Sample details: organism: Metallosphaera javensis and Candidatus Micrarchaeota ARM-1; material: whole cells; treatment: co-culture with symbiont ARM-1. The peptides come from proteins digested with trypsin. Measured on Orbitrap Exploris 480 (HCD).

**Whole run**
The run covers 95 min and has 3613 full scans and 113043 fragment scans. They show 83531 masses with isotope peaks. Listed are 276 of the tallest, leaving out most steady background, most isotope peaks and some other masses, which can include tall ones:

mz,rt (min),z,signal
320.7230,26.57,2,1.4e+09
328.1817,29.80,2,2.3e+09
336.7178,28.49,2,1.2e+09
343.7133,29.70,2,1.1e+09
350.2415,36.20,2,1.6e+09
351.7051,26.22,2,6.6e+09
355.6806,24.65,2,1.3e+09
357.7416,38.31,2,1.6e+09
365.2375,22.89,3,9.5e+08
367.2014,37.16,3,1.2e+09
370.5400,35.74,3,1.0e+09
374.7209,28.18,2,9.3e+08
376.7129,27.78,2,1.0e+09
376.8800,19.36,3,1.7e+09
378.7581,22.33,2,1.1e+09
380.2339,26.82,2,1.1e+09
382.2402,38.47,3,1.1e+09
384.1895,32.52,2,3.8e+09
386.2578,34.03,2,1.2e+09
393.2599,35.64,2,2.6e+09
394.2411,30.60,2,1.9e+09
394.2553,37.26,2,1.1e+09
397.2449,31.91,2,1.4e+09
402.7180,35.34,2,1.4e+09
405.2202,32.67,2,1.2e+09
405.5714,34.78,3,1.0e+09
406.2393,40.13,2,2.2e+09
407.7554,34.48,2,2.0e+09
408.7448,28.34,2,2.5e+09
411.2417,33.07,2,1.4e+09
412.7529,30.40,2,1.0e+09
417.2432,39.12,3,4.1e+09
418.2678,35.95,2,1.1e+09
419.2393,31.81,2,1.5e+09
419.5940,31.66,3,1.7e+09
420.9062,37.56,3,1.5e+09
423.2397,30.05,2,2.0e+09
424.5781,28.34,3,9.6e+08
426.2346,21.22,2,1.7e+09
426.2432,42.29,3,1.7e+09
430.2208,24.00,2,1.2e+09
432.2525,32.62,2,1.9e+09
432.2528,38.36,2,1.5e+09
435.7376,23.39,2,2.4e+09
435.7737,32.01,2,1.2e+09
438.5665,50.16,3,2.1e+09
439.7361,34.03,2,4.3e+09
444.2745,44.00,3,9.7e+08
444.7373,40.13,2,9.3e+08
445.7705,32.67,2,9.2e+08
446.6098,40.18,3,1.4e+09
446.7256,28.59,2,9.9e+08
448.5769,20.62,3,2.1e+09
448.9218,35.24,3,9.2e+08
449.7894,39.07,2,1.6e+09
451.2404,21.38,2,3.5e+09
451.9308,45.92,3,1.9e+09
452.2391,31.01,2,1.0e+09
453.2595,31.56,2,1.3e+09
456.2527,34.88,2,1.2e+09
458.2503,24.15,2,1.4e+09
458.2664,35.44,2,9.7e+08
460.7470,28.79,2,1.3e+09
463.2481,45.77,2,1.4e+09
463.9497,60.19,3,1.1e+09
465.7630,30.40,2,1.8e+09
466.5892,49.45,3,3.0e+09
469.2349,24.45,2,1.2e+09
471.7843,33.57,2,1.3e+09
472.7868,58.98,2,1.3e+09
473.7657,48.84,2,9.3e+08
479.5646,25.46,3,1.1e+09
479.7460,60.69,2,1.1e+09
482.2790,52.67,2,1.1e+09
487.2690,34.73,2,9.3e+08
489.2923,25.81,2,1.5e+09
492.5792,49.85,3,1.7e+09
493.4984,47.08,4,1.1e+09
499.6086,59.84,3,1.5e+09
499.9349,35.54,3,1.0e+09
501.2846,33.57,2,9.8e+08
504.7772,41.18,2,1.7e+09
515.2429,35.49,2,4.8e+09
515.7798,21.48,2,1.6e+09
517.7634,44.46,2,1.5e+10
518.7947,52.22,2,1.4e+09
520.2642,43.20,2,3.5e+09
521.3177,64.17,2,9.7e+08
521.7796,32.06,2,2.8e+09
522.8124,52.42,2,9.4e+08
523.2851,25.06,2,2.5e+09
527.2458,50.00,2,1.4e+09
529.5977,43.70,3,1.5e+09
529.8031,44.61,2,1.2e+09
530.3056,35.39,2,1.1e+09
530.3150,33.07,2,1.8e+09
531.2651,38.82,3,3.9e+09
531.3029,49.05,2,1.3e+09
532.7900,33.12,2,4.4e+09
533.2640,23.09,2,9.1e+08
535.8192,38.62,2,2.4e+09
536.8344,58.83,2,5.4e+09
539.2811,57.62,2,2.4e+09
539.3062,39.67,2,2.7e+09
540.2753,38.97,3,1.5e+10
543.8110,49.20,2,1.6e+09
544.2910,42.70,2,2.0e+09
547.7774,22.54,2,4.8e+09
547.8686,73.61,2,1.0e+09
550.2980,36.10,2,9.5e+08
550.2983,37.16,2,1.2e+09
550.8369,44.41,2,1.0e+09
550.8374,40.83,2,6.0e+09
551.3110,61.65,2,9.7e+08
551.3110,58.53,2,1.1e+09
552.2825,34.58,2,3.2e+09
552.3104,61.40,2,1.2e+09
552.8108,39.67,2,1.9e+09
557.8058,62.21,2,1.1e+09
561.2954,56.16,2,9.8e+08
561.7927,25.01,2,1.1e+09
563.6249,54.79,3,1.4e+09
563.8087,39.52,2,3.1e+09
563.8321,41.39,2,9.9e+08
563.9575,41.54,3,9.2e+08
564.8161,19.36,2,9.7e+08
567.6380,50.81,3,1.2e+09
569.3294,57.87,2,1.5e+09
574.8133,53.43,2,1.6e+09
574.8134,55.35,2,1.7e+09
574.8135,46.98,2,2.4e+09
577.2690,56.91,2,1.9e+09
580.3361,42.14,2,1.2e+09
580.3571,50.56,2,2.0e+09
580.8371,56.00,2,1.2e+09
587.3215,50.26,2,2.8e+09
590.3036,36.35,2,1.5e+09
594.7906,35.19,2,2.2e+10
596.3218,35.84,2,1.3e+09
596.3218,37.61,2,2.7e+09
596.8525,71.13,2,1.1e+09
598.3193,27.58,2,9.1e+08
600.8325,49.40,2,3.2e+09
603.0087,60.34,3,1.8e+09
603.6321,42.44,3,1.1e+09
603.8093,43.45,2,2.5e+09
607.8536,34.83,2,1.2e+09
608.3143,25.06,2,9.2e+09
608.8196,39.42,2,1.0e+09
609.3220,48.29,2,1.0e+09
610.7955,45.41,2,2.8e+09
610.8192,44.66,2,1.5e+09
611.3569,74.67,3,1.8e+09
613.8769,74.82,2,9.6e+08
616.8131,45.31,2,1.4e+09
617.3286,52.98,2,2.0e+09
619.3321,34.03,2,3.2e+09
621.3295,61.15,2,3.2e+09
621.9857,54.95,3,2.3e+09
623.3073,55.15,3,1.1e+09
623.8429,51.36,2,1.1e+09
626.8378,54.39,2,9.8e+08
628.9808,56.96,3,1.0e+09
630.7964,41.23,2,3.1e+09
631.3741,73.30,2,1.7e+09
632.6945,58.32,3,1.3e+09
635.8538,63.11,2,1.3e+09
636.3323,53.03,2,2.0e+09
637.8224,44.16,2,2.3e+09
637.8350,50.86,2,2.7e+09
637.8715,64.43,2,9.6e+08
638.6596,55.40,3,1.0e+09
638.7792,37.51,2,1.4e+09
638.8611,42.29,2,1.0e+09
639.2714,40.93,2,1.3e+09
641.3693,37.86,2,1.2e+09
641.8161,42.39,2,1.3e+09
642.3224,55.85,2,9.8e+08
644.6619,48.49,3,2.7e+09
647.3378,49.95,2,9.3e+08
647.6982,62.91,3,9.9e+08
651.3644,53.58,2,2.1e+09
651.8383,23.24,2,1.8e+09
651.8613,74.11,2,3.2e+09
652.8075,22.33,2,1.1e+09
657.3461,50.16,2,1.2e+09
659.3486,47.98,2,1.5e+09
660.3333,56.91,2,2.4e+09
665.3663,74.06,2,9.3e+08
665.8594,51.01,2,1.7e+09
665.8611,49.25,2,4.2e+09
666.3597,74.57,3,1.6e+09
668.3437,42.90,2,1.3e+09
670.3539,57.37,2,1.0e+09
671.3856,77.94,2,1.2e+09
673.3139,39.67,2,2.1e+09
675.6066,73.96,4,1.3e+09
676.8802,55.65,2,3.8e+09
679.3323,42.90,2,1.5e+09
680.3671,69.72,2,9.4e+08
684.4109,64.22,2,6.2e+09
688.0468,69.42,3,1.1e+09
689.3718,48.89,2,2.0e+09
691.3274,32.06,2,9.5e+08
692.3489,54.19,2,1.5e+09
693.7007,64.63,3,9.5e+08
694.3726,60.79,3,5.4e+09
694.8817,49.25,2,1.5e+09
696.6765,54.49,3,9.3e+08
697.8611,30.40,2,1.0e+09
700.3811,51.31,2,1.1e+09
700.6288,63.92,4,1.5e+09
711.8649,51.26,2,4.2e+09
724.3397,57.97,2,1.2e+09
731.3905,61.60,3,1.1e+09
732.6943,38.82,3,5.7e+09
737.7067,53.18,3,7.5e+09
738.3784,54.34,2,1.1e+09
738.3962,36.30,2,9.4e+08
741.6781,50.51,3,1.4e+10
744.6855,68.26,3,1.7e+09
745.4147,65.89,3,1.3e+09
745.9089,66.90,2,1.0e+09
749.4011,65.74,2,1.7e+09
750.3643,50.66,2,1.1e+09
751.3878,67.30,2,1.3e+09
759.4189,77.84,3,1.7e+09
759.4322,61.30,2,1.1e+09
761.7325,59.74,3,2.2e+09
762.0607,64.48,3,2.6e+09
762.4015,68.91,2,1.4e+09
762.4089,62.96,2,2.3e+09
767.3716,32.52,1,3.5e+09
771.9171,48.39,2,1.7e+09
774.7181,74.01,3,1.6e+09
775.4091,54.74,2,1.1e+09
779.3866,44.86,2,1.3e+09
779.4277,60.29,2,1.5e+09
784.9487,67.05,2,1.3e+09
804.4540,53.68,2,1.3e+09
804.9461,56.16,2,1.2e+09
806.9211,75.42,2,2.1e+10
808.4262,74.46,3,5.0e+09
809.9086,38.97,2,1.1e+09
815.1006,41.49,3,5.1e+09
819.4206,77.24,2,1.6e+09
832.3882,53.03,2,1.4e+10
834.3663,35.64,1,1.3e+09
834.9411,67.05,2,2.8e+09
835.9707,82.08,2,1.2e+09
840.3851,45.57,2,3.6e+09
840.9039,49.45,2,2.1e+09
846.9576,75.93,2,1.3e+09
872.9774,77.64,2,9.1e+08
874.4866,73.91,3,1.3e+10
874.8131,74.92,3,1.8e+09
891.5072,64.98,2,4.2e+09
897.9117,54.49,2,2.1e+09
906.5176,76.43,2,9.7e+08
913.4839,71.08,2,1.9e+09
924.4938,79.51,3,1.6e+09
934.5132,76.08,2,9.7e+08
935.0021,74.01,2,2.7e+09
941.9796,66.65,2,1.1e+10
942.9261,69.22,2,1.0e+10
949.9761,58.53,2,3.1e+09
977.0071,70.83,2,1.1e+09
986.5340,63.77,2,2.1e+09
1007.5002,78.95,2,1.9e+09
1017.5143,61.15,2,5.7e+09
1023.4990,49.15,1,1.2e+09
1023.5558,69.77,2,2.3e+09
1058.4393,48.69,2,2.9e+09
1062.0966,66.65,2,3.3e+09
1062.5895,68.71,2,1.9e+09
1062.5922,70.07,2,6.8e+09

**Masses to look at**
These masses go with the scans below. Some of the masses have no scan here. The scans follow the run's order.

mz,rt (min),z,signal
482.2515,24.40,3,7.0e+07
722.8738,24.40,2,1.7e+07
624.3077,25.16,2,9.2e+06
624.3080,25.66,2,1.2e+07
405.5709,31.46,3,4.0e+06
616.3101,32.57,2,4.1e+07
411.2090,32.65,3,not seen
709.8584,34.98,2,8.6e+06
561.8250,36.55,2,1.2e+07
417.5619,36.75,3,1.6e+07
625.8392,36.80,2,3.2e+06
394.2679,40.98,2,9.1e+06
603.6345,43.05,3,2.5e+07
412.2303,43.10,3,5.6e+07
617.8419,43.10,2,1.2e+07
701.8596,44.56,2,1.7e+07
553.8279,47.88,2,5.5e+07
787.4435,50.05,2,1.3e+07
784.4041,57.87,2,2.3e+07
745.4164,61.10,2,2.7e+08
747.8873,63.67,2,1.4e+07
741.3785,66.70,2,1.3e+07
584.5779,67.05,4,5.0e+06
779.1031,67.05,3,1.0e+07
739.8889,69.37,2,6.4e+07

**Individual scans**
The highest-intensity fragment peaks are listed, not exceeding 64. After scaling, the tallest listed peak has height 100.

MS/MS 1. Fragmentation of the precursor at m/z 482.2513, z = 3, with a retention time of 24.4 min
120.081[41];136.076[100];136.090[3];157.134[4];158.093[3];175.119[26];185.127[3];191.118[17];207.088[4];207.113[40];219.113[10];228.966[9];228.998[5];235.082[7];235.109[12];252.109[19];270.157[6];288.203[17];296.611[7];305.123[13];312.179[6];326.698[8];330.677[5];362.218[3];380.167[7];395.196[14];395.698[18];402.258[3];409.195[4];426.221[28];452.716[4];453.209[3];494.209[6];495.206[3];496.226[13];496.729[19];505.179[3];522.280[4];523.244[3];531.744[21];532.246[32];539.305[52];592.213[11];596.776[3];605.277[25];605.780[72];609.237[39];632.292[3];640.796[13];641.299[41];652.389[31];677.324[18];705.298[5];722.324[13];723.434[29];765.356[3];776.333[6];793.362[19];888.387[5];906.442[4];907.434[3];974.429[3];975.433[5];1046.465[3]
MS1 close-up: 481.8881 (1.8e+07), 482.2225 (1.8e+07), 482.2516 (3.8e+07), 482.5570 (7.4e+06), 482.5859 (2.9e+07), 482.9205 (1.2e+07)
Labelled peaks: y_4 at 539.31; b_5 at 609.24; y_5 at 652.39; y_6 at 723.43; y_3 at 426.22; y_1 at 175.12; b_2 at 252.11; b_7 at 793.36; b_6 at 722.32; b_5 2+ at 305.12; b_5-NH3 at 592.21; y_5 2+ at 326.70; b_2-NH3 at 235.08; b_5-NH3 2+ at 296.61; b_3 at 380.17; y_2 at 312.18; b_4 at 494.21; b_7-NH3 at 776.33; y_4 2+ at 270.16; b_6-NH3 at 705.30; y_3-NH3 at 409.20; y_4-NH3 at 522.28; b_8 at 906.44; y_1-NH3 at 158.09; y_6 2+ at 362.22
Best hit: NHQNDLAILNHR
Conf.: 0.99

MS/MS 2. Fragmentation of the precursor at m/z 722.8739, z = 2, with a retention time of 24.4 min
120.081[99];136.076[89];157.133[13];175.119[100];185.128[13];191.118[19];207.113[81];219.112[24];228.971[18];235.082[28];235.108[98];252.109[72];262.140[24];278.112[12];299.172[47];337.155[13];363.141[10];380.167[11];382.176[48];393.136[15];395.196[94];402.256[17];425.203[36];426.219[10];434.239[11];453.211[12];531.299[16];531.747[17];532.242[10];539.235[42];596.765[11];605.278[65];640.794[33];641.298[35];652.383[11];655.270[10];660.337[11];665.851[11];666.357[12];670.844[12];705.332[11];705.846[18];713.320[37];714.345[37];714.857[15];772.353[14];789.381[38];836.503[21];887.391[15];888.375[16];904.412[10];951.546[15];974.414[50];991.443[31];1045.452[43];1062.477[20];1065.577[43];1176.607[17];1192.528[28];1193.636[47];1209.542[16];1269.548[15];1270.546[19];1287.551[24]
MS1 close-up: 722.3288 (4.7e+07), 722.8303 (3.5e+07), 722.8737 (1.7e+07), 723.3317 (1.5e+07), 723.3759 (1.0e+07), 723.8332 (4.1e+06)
The same neutral mass as scan 1, at another charge and at about the same time. Shared peaks include scan 1's b_2, b_3, y_1, y_3 and y_5.
Labelled peaks: y_1 at 175.12; b_2 at 252.11; y_10 at 1193.64; y_9 at 1065.58; b_2-NH3 at 235.08; y_7 at 836.50; y_10-NH3 at 1176.61; y_8 at 951.55; y_11 2+ isotope at 666.36; y_5 at 652.38; b_3 at 380.17; y_11 2+ at 665.85; b_3-NH3 at 363.14; y_3 at 426.22
Best hit: NHQNDLAILNHR
Conf.: 0.99

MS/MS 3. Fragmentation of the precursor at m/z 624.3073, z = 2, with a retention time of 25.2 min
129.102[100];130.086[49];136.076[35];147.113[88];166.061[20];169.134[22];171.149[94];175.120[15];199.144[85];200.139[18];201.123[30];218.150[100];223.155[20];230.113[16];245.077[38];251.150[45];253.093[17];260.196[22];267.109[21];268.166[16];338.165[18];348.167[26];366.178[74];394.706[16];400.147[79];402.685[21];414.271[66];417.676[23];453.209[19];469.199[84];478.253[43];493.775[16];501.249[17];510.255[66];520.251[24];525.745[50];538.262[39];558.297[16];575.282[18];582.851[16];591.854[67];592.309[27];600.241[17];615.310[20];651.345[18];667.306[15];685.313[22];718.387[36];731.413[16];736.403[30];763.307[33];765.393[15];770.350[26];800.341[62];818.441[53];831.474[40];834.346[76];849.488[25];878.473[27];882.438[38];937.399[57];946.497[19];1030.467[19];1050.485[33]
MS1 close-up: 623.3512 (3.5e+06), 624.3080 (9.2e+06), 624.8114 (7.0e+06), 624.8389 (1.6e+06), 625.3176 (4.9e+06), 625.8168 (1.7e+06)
Labelled peaks: y_1-H2O at 129.10; y_2 at 218.15; y_1 at 147.11; b_7 at 834.35; b_3 at 366.18; y_9 2+ at 510.26; y_4 at 414.27; y_8-CH4SO at 818.44; y_1-NH3 at 130.09; y_9-CH4SO 2+ at 478.25; y_8 at 882.44; Y immonium at 136.08; b_6 at 763.31; a_2 at 201.12; precursor-CH4SO 2+ at 592.31; b_7-CH4SO at 770.35; b_3-H2O at 348.17; b_7 2+ at 417.68; b_9 at 1030.47; b_4 at 453.21; y_2-H2O at 200.14; y_9-H2O 2+ at 501.25; b_5 at 600.24; y_7-CH4SO at 731.41; int APV at 268.17
Best hit: DLHSM(+15.99)YAPVAK
Conf.: 0.99

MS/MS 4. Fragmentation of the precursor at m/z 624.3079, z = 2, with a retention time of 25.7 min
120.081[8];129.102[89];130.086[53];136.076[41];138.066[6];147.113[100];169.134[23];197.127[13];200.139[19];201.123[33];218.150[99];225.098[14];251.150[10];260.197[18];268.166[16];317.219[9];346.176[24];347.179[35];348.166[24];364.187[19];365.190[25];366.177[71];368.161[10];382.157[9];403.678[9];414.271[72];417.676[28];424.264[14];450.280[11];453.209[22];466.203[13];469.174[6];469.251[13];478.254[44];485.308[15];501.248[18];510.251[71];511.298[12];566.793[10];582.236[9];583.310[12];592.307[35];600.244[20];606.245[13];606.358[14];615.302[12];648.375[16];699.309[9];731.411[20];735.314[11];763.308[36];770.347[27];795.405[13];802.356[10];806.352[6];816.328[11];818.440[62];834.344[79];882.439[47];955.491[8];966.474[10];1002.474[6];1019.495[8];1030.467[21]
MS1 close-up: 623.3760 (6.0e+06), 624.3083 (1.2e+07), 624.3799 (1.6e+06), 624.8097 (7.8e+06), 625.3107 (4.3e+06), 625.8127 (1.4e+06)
Same precursor as scan 3 and at about the same time. Shared peaks include that scan's b_7, b_7 2+, b_9, y_1, y_2, y_4, y_8 and y_9 2+.
Labelled peaks: y_1 at 147.11; y_2 at 218.15; y_1-H2O at 129.10; b_7 at 834.34; y_4 at 414.27; y_9 2+ at 510.25; b_3 at 366.18; y_8-CH4SO at 818.44; y_1-NH3 at 130.09; y_8 at 882.44; y_9-CH4SO 2+ at 478.25; Y immonium at 136.08; b_6 at 763.31; precursor-CH4SO 2+ at 592.31; a_2 at 201.12; b_7 2+ at 417.68; b_7-CH4SO at 770.35; b_3-H2O at 348.17; int PV-CO at 169.13; b_4 at 453.21; b_9 at 1030.47; y_7-CH4SO at 731.41; b_5 at 600.24; y_2-H2O at 200.14; y_9-H2O 2+ at 501.25; y_6 at 648.38; int APV at 268.17; y_5 at 485.31; int HS at 225.10; b_8 2+ at 466.20; y_7 at 795.41; int PV at 197.13; precursor-H2O 2+ at 615.30; b_7-H2O at 816.33; a_6 at 735.31; int LH at 251.15; b_9-CH4SO at 966.47; y_10 2+ at 566.79; b_6-CH4SO at 699.31; b_6 2+ at 382.16; b_5-H2O at 582.24; y_3 at 317.22; y_9 at 1019.50; a_7 at 806.35; int SM(+15.99)YA at 469.17; y_9-NH3 at 1002.47
Best hit: DLHSM(+15.99)YAPVAK
Conf.: 0.99

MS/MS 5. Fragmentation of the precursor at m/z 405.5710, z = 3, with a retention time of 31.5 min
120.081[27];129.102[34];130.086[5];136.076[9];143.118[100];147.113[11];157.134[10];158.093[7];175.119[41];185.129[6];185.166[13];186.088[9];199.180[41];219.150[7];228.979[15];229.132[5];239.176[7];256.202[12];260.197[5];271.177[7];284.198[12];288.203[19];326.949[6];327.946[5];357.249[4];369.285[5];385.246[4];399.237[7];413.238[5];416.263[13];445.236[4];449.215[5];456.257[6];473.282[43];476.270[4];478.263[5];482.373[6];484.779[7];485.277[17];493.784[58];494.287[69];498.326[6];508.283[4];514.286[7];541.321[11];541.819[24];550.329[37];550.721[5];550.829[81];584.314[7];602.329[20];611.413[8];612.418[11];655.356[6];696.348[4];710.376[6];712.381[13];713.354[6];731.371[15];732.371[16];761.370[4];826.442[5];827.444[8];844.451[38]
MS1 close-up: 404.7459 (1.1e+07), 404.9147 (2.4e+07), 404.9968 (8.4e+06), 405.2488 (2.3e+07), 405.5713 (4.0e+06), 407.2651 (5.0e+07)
Labelled peaks: none made
Best hit: unidentified

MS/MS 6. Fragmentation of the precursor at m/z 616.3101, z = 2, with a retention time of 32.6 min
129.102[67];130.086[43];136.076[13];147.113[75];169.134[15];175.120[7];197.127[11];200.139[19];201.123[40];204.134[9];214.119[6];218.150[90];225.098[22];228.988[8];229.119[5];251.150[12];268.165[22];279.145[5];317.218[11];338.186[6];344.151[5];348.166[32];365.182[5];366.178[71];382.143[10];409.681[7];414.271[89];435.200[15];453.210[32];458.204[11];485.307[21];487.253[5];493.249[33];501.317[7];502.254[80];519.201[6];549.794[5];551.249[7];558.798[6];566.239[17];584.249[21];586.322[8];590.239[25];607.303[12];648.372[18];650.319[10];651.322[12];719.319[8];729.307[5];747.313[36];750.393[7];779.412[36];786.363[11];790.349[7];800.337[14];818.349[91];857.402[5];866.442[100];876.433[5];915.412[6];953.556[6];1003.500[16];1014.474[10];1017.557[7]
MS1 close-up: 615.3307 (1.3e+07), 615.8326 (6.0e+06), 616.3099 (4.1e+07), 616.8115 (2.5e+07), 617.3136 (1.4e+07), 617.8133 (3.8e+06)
Compared with scan 3, the neutral mass is about 15.99 Da lighter. Recurring here: scan 3's b_3, b_4, y_1, y_2 and y_4. Shifted by that mass, divided by the ion's charge: that scan's b_5 to 584.25, b_6 to 747.31, b_7 to 818.35, b_7 2+ to 409.68, b_9 to 1014.47.
Labelled peaks: y_8 at 866.44; b_7 at 818.35; y_2 at 218.15; y_4 at 414.27; y_9 2+ at 502.25; y_1 at 147.11; b_3 at 366.18; y_1-H2O at 129.10; y_1-NH3 at 130.09; a_2 at 201.12; y_7 at 779.41; b_6 at 747.31; y_9-H2O 2+ at 493.25; b_4 at 453.21; b_3-H2O at 348.17; int APV at 268.17; int HS at 225.10; b_5 at 584.25; y_5 at 485.31; y_2-H2O at 200.14; y_6 at 648.37; b_5-H2O at 566.24; y_9 at 1003.50; int PV-CO at 169.13; b_4-H2O at 435.20; b_7-H2O at 800.34; Y immonium at 136.08; precursor-H2O 2+ at 607.30; int LH at 251.15; b_8 2+ at 458.20; y_3 at 317.22; int PV at 197.13; b_9 at 1014.47; int SMY at 382.14; a_6 at 719.32; a_7 at 790.35; b_7 2+ at 409.68; a_3 at 338.19; y_10 2+ at 558.80; int HSMY at 519.20; b_8 at 915.41; b_6-H2O at 729.31; b_2 at 229.12; y_10-H2O 2+ at 549.79
Best hit: DLHSMYAPVAK
Conf.: 0.99

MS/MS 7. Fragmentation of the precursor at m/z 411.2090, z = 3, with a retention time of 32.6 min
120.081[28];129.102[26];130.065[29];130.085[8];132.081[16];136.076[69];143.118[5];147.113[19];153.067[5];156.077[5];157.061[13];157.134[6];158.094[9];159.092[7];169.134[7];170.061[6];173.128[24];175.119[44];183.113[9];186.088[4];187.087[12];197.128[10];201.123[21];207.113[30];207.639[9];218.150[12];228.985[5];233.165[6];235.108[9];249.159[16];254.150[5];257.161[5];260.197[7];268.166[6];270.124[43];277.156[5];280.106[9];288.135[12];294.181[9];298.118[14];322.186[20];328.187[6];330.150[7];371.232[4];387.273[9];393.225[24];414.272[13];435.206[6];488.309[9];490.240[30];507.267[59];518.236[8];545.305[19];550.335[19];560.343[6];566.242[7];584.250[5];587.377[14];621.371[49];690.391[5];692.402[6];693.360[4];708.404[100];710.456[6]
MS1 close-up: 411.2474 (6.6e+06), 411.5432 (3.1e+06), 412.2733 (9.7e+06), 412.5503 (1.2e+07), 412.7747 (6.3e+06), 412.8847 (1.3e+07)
Same neutral mass as scan 6, in a different charge state and at about the same time. The peaks in common include that scan's b_5, y_1, y_2 and y_4.
Labelled peaks: Y immonium at 136.08; y_1-H2O at 129.10; a_2 at 201.12; y_1 at 147.11; y_4 at 414.27; y_2 at 218.15; y_4 2+ at 207.64; y_1-NH3 at 130.09; b_5-H2O at 566.24; b_5 at 584.25
Best hit: DLHSMYAPVAK
Conf.: 0.90

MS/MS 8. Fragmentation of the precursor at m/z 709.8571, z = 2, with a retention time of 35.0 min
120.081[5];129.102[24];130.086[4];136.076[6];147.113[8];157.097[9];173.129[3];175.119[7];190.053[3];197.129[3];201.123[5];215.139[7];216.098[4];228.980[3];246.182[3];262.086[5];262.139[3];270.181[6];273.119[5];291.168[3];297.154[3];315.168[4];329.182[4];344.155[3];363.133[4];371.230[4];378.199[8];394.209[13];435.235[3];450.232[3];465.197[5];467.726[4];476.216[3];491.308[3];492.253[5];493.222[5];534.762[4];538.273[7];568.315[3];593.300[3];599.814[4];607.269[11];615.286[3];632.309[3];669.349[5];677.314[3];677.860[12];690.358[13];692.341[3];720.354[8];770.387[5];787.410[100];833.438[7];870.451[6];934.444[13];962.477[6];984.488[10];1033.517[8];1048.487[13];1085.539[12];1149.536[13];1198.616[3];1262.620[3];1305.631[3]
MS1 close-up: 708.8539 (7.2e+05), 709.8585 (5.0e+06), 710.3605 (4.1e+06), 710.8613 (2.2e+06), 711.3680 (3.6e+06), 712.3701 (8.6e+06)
Labelled peaks: y_7 at 787.41; a_2 at 129.10; y_9 at 1048.49; y_7 2+ at 394.21; y_6 at 690.36; y_8 at 934.44; y_10 at 1149.54; precursor-CH4SO 2+ at 677.86; y_10-CH4SO at 1085.54; b_10 at 984.49; b_2 at 157.10; y_1 at 175.12; int LT at 215.14; y_8-CH4SO at 870.45; Y immonium at 136.08; b_3 at 270.18; y_4 at 492.25; y_7-NH3 at 770.39; int NM(+15.99) at 262.09; int LTN at 329.18; b_4 at 371.23; int TN at 216.10; y_8 2+ at 467.73; int TNM(+15.99) at 363.13; y_3 at 435.24; int LTNM(+15.99) at 476.22; int PPTGP at 450.23; b_6-NH3 at 615.29; b_6 at 632.31; y_5 at 593.30; y_11 at 1262.62; int LT-H2O at 197.13; y_11-CH4SO at 1198.62
Best hit: GVLTNM(+15.99)PPTGPYR
Conf.: 0.99

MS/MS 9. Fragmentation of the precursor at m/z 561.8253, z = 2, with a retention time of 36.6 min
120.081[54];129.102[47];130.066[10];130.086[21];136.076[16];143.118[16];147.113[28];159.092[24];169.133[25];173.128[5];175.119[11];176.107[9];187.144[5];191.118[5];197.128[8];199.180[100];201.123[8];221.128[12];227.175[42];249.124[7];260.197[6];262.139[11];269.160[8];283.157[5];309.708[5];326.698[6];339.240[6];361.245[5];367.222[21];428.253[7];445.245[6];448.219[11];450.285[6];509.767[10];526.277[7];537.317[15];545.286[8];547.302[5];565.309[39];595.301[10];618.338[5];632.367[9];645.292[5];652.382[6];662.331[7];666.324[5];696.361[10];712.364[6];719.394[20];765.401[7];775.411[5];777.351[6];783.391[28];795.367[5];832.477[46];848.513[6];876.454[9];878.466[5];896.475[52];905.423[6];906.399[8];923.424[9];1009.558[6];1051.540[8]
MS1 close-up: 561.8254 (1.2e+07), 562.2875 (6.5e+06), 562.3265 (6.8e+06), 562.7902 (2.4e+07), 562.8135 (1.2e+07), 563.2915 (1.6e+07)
Labelled peaks: a_2 at 199.18; y_8 at 896.48; y_1-H2O at 129.10; y_8-CH4SO at 832.48; b_2 at 227.18; y_7 at 783.39; y_1 at 147.11; y_1-NH3 at 130.09; y_7-CH4SO at 719.39; y_6 at 696.36; y_2 at 260.20; y_9 at 1009.56; y_3 at 361.25; y_8-H2O at 878.47
Best hit: IILSTSM(+15.99)TLK
Conf.: 0.99

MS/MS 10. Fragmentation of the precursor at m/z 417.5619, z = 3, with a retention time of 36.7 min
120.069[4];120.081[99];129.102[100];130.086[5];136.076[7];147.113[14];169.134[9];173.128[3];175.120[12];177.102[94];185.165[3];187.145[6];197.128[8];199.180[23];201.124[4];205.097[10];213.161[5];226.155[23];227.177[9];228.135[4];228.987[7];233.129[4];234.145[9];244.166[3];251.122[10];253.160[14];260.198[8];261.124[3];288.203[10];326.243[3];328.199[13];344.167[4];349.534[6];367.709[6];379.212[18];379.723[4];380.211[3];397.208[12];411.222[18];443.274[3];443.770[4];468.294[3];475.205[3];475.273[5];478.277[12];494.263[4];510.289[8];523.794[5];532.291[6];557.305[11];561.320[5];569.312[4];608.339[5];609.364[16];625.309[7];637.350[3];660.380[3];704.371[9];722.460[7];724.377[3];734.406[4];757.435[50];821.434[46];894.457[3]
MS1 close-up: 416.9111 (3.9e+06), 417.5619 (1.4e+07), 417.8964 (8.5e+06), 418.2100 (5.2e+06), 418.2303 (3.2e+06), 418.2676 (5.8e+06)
Labelled peaks: F immonium at 120.08; a_2 at 177.10; y_7-CH4SO at 757.44; y_7 at 821.43; y_3 at 379.21; y_7 2+ at 411.22; y_1 at 175.12; y_4 at 478.28; b_2 at 205.10; y_5 at 625.31; y_9 3+ at 349.53; y_8 2+ at 475.27; y_9 2+ at 523.79; int PVM(+15.99) at 344.17; int PKPVM(+15.99) at 569.31; y_6-CH4SO at 660.38; y_6 at 724.38
Best hit: GFPKPVM(+15.99)VGFR
Conf.: 0.99

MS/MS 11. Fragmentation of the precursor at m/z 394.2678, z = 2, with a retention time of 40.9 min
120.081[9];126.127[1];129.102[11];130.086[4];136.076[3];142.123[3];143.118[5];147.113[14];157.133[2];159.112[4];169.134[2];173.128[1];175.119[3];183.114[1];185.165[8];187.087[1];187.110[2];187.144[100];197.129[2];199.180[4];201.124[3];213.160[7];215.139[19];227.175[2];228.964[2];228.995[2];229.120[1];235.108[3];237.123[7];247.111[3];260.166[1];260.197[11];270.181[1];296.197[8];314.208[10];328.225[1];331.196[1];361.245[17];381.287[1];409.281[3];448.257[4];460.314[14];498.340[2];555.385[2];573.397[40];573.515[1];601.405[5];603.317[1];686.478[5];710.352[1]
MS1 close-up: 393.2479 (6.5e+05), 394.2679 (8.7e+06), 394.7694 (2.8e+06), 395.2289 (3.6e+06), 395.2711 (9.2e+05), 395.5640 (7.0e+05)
Labelled peaks: a_2 at 187.14; y_5 at 573.40; b_2 at 215.14; y_3 at 361.25; y_1 at 147.11; y_4 at 460.31; y_2 at 260.20; y_1-H2O at 129.10; int LVT at 314.21; int LVT-H2O at 296.20; int LV-CO at 185.17; int LV at 213.16; y_6 at 686.48; y_1-NH3 at 130.09; int LL-CO at 199.18; b_4-H2O at 409.28; int VT at 201.12; int LL at 227.18; b_2-H2O at 197.13; y_5-H2O at 555.39; int VT-CO at 173.13; int VT-H2O at 183.11; b_3 at 328.23
Best hit: TLLVTLK
Conf.: 0.95

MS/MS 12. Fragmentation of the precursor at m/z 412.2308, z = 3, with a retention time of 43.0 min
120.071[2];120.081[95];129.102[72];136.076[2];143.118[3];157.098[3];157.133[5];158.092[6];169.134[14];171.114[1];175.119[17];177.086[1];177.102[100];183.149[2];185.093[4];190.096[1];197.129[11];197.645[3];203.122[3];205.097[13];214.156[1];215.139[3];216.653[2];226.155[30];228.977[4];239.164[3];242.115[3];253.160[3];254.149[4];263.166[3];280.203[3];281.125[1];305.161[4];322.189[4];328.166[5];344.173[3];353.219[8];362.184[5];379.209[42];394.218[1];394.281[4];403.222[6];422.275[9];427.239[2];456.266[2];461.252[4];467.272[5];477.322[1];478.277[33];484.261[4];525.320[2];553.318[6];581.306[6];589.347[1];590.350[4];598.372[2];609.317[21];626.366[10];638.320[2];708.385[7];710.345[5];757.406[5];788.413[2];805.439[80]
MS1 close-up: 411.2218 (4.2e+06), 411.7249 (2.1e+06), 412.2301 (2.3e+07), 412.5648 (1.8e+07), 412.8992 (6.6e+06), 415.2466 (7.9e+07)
Compared with scan 10, the neutral mass is about 15.99 Da lighter. Recurring here: that scan's b_2, y_1, y_3 and y_4. Shifted by that mass, divided by the ion's charge: scan 10's y_5 to 609.32, y_6 to 708.39, y_7 to 805.44, y_7 2+ to 403.22, y_8 2+ to 467.27.
Labelled peaks: a_2 at 177.10; F immonium at 120.08; y_7 at 805.44; int VG-CO at 129.10; y_3 at 379.21; y_4 at 478.28; int PK at 226.16; y_5 at 609.32; y_1 at 175.12; int PV-CO at 169.13; b_2 at 205.10; int PV at 197.13; b_6 at 626.37; int PKPV at 422.28; y_6 at 708.39; int PKPVM at 553.32; y_7 2+ at 403.22; y_1-NH3 at 158.09; int PVM at 328.17; y_3-NH3 at 362.18; b_7 at 757.41; y_8 2+ at 467.27; y_5 2+ at 305.16; int PVMVG at 484.26; y_2 at 322.19; y_4-NH3 at 461.25; int VG at 157.10; int KPVM at 456.27; y_7-NH3 at 788.41; a_6 at 598.37; int PVMV at 427.24
Best hit: GFPKPVMVGFR
Conf.: 0.99

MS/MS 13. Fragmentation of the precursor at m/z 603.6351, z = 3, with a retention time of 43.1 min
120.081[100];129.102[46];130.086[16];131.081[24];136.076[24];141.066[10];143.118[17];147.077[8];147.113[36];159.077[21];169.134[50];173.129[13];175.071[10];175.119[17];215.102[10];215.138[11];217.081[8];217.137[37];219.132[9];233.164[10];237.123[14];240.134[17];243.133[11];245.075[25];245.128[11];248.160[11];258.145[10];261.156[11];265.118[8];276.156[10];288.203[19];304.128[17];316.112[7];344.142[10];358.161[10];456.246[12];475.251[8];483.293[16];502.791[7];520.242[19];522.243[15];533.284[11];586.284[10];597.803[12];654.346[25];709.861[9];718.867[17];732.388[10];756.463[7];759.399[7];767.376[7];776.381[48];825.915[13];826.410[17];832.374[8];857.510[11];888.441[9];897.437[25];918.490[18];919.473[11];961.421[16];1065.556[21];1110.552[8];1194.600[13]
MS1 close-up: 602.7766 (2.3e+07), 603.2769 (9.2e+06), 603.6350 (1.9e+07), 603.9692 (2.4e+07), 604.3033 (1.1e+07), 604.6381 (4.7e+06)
Labelled peaks: F immonium at 120.08; y_13 2+ at 776.38; y_1-H2O at 129.10; y_1 at 147.11; y_11 2+ at 654.35; int DE at 245.08; a_2 at 131.08; b_2 at 159.08; y_9 at 1065.56; y_8 at 918.49; y_12 2+ at 718.87; b_3-H2O at 240.13; y_14 2+ isotope at 826.41; y_1-NH3 at 130.09; y_10 at 1194.60; y_14 2+ at 825.92; y_10 2+ at 597.80; int EL-CO at 215.14; int EL at 243.13; y_9 2+ at 533.28; y_5-H2O at 586.28; int VD at 215.10; b_2-H2O at 141.07; y_6 at 732.39; y_2 at 276.16; b_3 at 258.15; int DEL at 358.16; y_12-H2O 2+ at 709.86; y_4 at 475.25; int DE-CO at 217.08; b_14 2+ at 767.38
Best hit: GTVDELEFSVKD(+14.02)AQEK
Conf.: 0.65
Lower-ranked matches: GTVDELEFSVK(+14.02)DAQEK [0.20]

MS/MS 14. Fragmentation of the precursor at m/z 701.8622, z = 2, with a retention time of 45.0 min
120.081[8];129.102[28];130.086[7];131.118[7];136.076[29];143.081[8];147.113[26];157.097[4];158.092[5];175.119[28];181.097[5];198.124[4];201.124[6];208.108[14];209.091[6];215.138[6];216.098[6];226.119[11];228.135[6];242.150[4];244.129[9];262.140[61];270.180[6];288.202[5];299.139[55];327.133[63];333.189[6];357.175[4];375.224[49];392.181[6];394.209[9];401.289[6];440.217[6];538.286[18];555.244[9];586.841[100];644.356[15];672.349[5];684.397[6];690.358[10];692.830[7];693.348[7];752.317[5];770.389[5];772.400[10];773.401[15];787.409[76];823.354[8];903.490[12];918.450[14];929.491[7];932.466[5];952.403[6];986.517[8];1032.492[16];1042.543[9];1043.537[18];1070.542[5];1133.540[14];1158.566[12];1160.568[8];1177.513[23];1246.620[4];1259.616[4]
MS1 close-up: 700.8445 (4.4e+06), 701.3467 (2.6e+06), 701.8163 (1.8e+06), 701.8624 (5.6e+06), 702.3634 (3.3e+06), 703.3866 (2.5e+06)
Relative to scan 8, this peptide measures about 15.99 Da lighter. Recurring here: scan 8's b_2, b_3, y_1, y_6, y_7 and y_7 2+. Shifted by that mass: scan 8's y_8 to 918.45, y_9 to 1032.49, y_10 to 1133.54, y_11 to 1246.62.
Labelled peaks: y_7 at 787.41; Y immonium at 136.08; y_1 at 175.12; a_2 at 129.10; y_9 at 1032.49; y_8 at 918.45; y_10 at 1133.54; y_6 at 690.36; y_7 2+ at 394.21; precursor-NH3 2+ at 693.35; b_3 at 270.18; y_1-NH3 at 158.09; y_7-NH3 at 770.39; y_6-H2O at 672.35; y_11 at 1246.62; b_2 at 157.10
Best hit: GVLTNMPPTGPYR
Conf.: 0.99

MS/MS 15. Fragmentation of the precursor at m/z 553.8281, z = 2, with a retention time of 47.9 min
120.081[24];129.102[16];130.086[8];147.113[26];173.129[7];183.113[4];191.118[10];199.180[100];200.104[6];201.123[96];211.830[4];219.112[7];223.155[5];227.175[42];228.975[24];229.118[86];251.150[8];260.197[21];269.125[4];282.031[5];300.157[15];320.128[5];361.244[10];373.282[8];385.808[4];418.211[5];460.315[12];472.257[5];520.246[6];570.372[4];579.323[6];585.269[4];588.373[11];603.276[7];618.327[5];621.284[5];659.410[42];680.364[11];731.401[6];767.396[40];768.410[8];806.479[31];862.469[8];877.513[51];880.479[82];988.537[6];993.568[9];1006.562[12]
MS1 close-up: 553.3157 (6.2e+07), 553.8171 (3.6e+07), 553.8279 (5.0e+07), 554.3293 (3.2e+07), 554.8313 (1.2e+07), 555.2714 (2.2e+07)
Compared with scan 9, this peptide measures about 15.99 Da lighter. Shared peaks include scan 9's b_2, y_1, y_2 and y_3. Moved by the same mass: that scan's y_6 to 680.36, y_7 to 767.40, y_8 to 880.48, y_9 to 993.57.
Labelled peaks: a_2 at 199.18; y_8 at 880.48; b_2 at 227.18; y_7 at 767.40; y_1 at 147.11; y_2 at 260.20; y_1-H2O at 129.10; y_6 at 680.36; y_3 at 361.24; y_9 at 993.57; y_1-NH3 at 130.09; y_8-H2O at 862.47; int TSM at 320.13
Best hit: IILSTSMTLK
Conf.: 0.99

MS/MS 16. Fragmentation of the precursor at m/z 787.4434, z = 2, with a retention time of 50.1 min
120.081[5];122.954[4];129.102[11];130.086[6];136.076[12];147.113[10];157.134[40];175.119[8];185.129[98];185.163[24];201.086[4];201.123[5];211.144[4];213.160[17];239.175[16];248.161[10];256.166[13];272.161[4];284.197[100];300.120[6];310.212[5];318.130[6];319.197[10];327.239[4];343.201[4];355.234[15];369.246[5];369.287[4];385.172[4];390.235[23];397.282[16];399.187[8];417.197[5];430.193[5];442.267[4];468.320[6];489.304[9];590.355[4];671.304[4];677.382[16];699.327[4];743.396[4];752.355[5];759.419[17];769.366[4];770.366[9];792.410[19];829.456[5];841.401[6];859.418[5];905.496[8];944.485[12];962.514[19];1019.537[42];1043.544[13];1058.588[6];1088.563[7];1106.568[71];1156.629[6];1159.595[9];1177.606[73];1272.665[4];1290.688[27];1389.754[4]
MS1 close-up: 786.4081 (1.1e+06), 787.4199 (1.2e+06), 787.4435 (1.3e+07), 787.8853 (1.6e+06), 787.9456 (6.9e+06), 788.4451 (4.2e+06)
Labelled peaks: b_3 at 284.20; b_2 at 185.13; y_13 at 1177.61; y_12 at 1106.57; y_11 at 1019.54; a_2 at 157.13; y_14 at 1290.69; int LV-CO at 185.16; y_4 at 390.24; y_8 at 792.41; y_10 at 962.51; int LV at 213.16; y_7 at 677.38; b_4 at 397.28; y_1-H2O at 129.10; y_1 at 147.11; y_2 at 248.16; y_3 at 319.20; y_13-H2O at 1159.60; y_5 at 489.30; y_9 at 905.50; y_12-H2O at 1088.56; b_5 at 468.32; y_1-NH3 at 130.09; int TV at 201.12; int LDST at 417.20; a_4 at 369.29; int IAS at 272.16; y_6 at 590.36; y_15 at 1389.75
Best hit: ALVIASGGLDSTVAATK
Conf.: 0.99

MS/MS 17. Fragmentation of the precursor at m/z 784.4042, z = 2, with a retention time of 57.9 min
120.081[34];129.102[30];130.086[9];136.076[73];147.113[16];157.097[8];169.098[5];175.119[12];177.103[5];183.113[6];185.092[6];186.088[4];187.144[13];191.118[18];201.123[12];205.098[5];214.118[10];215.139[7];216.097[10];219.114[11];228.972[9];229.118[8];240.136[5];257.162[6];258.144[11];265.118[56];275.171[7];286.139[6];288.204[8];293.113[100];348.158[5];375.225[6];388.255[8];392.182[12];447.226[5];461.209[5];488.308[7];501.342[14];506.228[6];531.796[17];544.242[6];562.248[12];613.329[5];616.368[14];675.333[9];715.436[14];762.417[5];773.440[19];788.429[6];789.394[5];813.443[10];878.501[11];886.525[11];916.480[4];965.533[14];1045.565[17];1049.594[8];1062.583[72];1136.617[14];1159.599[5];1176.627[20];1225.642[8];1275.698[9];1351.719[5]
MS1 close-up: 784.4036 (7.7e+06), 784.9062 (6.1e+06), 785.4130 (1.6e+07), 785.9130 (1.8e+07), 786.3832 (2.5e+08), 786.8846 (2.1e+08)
Labelled peaks: b_2 at 293.11; Y immonium at 136.08; y_9 at 1062.58; a_2 at 265.12; y_1-H2O at 129.10; y_10 at 1176.63; y_9 2+ at 531.80; y_9-NH3 at 1045.57; y_1 at 147.11; y_5 at 616.37; y_8 at 965.53; y_4 at 501.34; y_6 at 715.44; int EV-CO at 201.12; int PSYVD at 562.25; b_3 at 392.18; y_7 at 878.50; y_2-NH3 at 258.14; int VN at 214.12; y_11 at 1275.70; y_1-NH3 at 130.09; int PSYVDL at 675.33; int PS-CO at 157.10; int EV at 229.12; y_3 at 388.26; y_2 at 275.17; int PS at 185.09; y_2-H2O at 257.16; b_4 at 506.23; int PSYV at 447.23; y_10-NH3 at 1159.60; int PSY at 348.16
Best hit: YEVNPSYVDLLQK
Conf.: 0.99

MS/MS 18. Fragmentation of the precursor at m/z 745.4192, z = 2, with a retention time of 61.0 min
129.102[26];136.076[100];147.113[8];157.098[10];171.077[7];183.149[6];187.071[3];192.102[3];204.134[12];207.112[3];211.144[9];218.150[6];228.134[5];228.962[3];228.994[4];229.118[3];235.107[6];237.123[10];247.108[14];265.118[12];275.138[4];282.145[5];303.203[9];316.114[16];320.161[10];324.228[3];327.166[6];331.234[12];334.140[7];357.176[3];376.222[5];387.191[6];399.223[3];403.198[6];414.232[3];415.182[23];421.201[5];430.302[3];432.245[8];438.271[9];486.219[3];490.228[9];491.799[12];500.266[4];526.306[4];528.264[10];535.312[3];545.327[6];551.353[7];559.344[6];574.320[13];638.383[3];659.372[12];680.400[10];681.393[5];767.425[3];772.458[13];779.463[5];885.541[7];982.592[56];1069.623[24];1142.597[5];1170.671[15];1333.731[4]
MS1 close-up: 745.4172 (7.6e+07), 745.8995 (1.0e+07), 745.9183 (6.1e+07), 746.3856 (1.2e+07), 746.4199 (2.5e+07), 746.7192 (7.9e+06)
Labelled peaks: Y immonium at 136.08; y_9 at 982.59; a_2 at 129.10; y_10 at 1069.62; y_11 at 1170.67; int YT-H2O at 247.11; y_7 at 772.46; y_2 at 204.13; y_6 at 659.37; y_9 2+ at 491.80; int YT at 265.12; int YT-CO at 237.12; b_2 at 157.10; b_3 at 320.16; int PLLNIE at 680.40; y_3 at 303.20; int PL at 211.14; int PLLN at 438.27; b_5-H2O at 490.23; y_4 at 432.25; y_1 at 147.11; int PLLNI at 551.35; y_8 at 885.54; int PL-CO at 183.15; b_4-H2O at 403.20; y_5 at 545.33; int LN at 228.13; y_10-H2O 2+ at 526.31; y_12 at 1333.73; int PLL at 324.23; y_10 2+ at 535.31; y_4-H2O at 414.23; int TSPL at 399.22; int EV at 229.12; int NIE at 357.18
Best hit: GVYTSPLLNIEVGK
Conf.: 0.99

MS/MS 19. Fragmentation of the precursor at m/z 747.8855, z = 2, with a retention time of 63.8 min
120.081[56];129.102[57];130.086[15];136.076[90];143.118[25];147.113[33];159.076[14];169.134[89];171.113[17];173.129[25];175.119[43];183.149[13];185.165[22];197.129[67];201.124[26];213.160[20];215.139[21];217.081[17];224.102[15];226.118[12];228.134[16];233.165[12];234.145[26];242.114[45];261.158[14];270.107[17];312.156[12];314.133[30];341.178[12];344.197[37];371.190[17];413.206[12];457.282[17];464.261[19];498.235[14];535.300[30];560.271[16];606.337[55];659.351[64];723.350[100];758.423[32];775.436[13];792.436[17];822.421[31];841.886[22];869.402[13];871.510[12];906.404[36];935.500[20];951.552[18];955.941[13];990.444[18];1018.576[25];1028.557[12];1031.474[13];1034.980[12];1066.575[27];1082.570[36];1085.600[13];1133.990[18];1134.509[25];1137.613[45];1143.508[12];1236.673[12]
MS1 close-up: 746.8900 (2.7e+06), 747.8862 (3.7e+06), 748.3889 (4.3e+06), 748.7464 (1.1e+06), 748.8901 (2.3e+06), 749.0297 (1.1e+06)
Labelled peaks: y_6 at 723.35; y_6-CH4SO at 659.35; y_1-H2O at 129.10; F immonium at 120.08; int PVF at 344.20; y_9 at 1082.57; y_1 at 147.11; y_7-CH4SO at 758.42; y_7 at 822.42; b_3 at 314.13; y_9-CH4SO at 1018.58; y_8 at 935.50; b_2 at 217.08; int PVFI at 457.28; b_5 at 560.27; y_1-NH3 at 130.09; y_4 at 498.24; b_4 at 413.21; int DPV at 312.16
Best hit: TDPVFIVPQFGM(+15.99)K
Conf.: 0.99

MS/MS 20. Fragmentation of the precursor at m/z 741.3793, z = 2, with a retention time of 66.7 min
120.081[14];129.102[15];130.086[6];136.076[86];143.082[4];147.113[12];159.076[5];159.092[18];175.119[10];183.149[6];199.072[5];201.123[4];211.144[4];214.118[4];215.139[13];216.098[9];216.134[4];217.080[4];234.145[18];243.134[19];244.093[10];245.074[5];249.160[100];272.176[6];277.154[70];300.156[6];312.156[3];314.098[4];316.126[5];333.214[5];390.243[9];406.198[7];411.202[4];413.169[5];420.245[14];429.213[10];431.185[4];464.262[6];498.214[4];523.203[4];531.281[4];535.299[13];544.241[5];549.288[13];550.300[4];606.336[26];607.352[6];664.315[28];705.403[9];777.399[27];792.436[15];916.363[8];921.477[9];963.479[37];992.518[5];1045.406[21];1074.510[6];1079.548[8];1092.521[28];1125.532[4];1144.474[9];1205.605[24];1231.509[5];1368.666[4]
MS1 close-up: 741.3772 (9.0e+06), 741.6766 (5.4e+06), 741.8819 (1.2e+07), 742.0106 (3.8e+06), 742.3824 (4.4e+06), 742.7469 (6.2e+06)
Labelled peaks: none made
Best hit: none found

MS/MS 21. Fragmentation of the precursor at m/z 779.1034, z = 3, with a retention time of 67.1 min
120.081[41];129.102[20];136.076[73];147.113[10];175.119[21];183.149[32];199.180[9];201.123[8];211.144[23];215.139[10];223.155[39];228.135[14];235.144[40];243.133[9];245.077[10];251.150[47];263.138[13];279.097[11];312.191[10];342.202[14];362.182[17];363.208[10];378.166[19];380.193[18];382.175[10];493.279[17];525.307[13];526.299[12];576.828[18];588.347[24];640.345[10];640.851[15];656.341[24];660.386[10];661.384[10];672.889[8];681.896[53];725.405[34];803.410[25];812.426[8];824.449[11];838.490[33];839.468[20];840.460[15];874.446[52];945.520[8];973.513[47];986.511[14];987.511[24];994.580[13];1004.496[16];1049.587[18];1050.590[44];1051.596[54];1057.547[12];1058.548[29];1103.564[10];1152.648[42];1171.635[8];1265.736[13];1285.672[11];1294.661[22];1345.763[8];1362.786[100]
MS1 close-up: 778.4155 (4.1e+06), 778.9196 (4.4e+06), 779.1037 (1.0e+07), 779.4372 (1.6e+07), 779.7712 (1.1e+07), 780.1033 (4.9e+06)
Labelled peaks: none made
Best hit: unidentified

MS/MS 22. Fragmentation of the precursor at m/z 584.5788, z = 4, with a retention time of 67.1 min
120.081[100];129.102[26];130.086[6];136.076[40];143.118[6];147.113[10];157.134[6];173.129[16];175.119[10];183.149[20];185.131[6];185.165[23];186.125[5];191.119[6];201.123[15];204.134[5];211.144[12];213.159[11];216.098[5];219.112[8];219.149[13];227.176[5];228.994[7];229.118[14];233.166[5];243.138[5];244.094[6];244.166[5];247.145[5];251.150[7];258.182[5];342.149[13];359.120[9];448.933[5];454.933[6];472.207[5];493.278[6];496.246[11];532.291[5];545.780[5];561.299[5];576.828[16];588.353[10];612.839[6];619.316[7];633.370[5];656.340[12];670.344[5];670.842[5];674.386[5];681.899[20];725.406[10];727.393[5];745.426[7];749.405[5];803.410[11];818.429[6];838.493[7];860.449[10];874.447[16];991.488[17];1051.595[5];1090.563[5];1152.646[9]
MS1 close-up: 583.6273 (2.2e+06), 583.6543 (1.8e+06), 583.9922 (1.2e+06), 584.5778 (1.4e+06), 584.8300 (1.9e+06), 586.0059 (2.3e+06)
Labelled peaks: none made
Best hit: none found

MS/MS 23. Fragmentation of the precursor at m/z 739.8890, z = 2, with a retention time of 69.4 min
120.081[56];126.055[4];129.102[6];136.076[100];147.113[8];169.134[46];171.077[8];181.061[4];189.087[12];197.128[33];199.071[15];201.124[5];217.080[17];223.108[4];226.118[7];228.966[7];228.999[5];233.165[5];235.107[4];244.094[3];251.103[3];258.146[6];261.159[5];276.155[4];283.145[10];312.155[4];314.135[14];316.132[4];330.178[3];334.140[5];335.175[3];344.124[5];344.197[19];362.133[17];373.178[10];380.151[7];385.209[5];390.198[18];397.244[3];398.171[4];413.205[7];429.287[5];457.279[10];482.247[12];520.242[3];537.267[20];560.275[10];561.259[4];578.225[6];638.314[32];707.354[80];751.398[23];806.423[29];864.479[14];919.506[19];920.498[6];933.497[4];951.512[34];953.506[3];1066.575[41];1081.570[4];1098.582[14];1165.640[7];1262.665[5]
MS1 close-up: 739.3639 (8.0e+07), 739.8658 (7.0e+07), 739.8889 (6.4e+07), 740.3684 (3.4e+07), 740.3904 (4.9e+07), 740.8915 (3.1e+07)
Relative to scan 19, this peptide measures about 15.99 Da lighter. Shared peaks include scan 19's b_2, b_3, b_4, b_5 and y_1. Moved by the same mass: that scan's y_4 to 482.25, y_6 to 707.35, y_7 to 806.42, y_8 to 919.51, y_9 to 1066.58.
Labelled peaks: y_6 at 707.35; F immonium at 120.08; y_9 at 1066.58; y_7 at 806.42; y_8 at 919.51; int PVF at 344.20; b_2 at 217.08; b_2-H2O at 199.07; b_3 at 314.14; y_4 at 482.25; a_2 at 189.09; b_5 at 560.28; int PVFI at 457.28; y_1 at 147.11; b_4 at 413.21; y_10 at 1165.64; y_1-H2O at 129.10; a_4 at 385.21; int DPV at 312.16; y_3 at 335.18
Best hit: TDPVFIVPQFGMK
Conf.: 0.99

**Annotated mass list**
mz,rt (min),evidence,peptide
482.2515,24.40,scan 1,NHQNDLAILNHR
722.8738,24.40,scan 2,NHQNDLAILNHR
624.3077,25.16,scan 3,DLHSM(+15.99)YAPVAK
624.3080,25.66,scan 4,DLHSM(+15.99)YAPVAK
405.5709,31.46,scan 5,unlabelled
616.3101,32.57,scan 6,DLHSMYAPVAK
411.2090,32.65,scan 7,DLHSMYAPVAK
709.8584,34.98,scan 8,GVLTNM(+15.99)PPTGPYR
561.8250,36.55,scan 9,IILSTSM(+15.99)TLK
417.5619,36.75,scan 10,GFPKPVM(+15.99)VGFR
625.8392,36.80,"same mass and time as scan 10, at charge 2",GFPKPVM(+15.99)VGFR
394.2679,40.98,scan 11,TLLVTLK
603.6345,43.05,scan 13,GTVDELEFSVKD(+14.02)AQEK (site uncertain)
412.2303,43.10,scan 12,GFPKPVMVGFR
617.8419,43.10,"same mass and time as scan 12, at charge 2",GFPKPVMVGFR
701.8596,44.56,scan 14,GVLTNMPPTGPYR
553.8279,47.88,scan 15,IILSTSMTLK
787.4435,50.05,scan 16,ALVIASGGLDSTVAATK
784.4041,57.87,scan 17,YEVNPSYVDLLQK
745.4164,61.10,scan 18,GVYTSPLLNIEVGK
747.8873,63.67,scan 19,TDPVFIVPQFGM(+15.99)K
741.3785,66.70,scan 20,unlabelled
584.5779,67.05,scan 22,unlabelled
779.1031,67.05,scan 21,unlabelled
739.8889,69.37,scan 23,TDPVFIVPQFGMK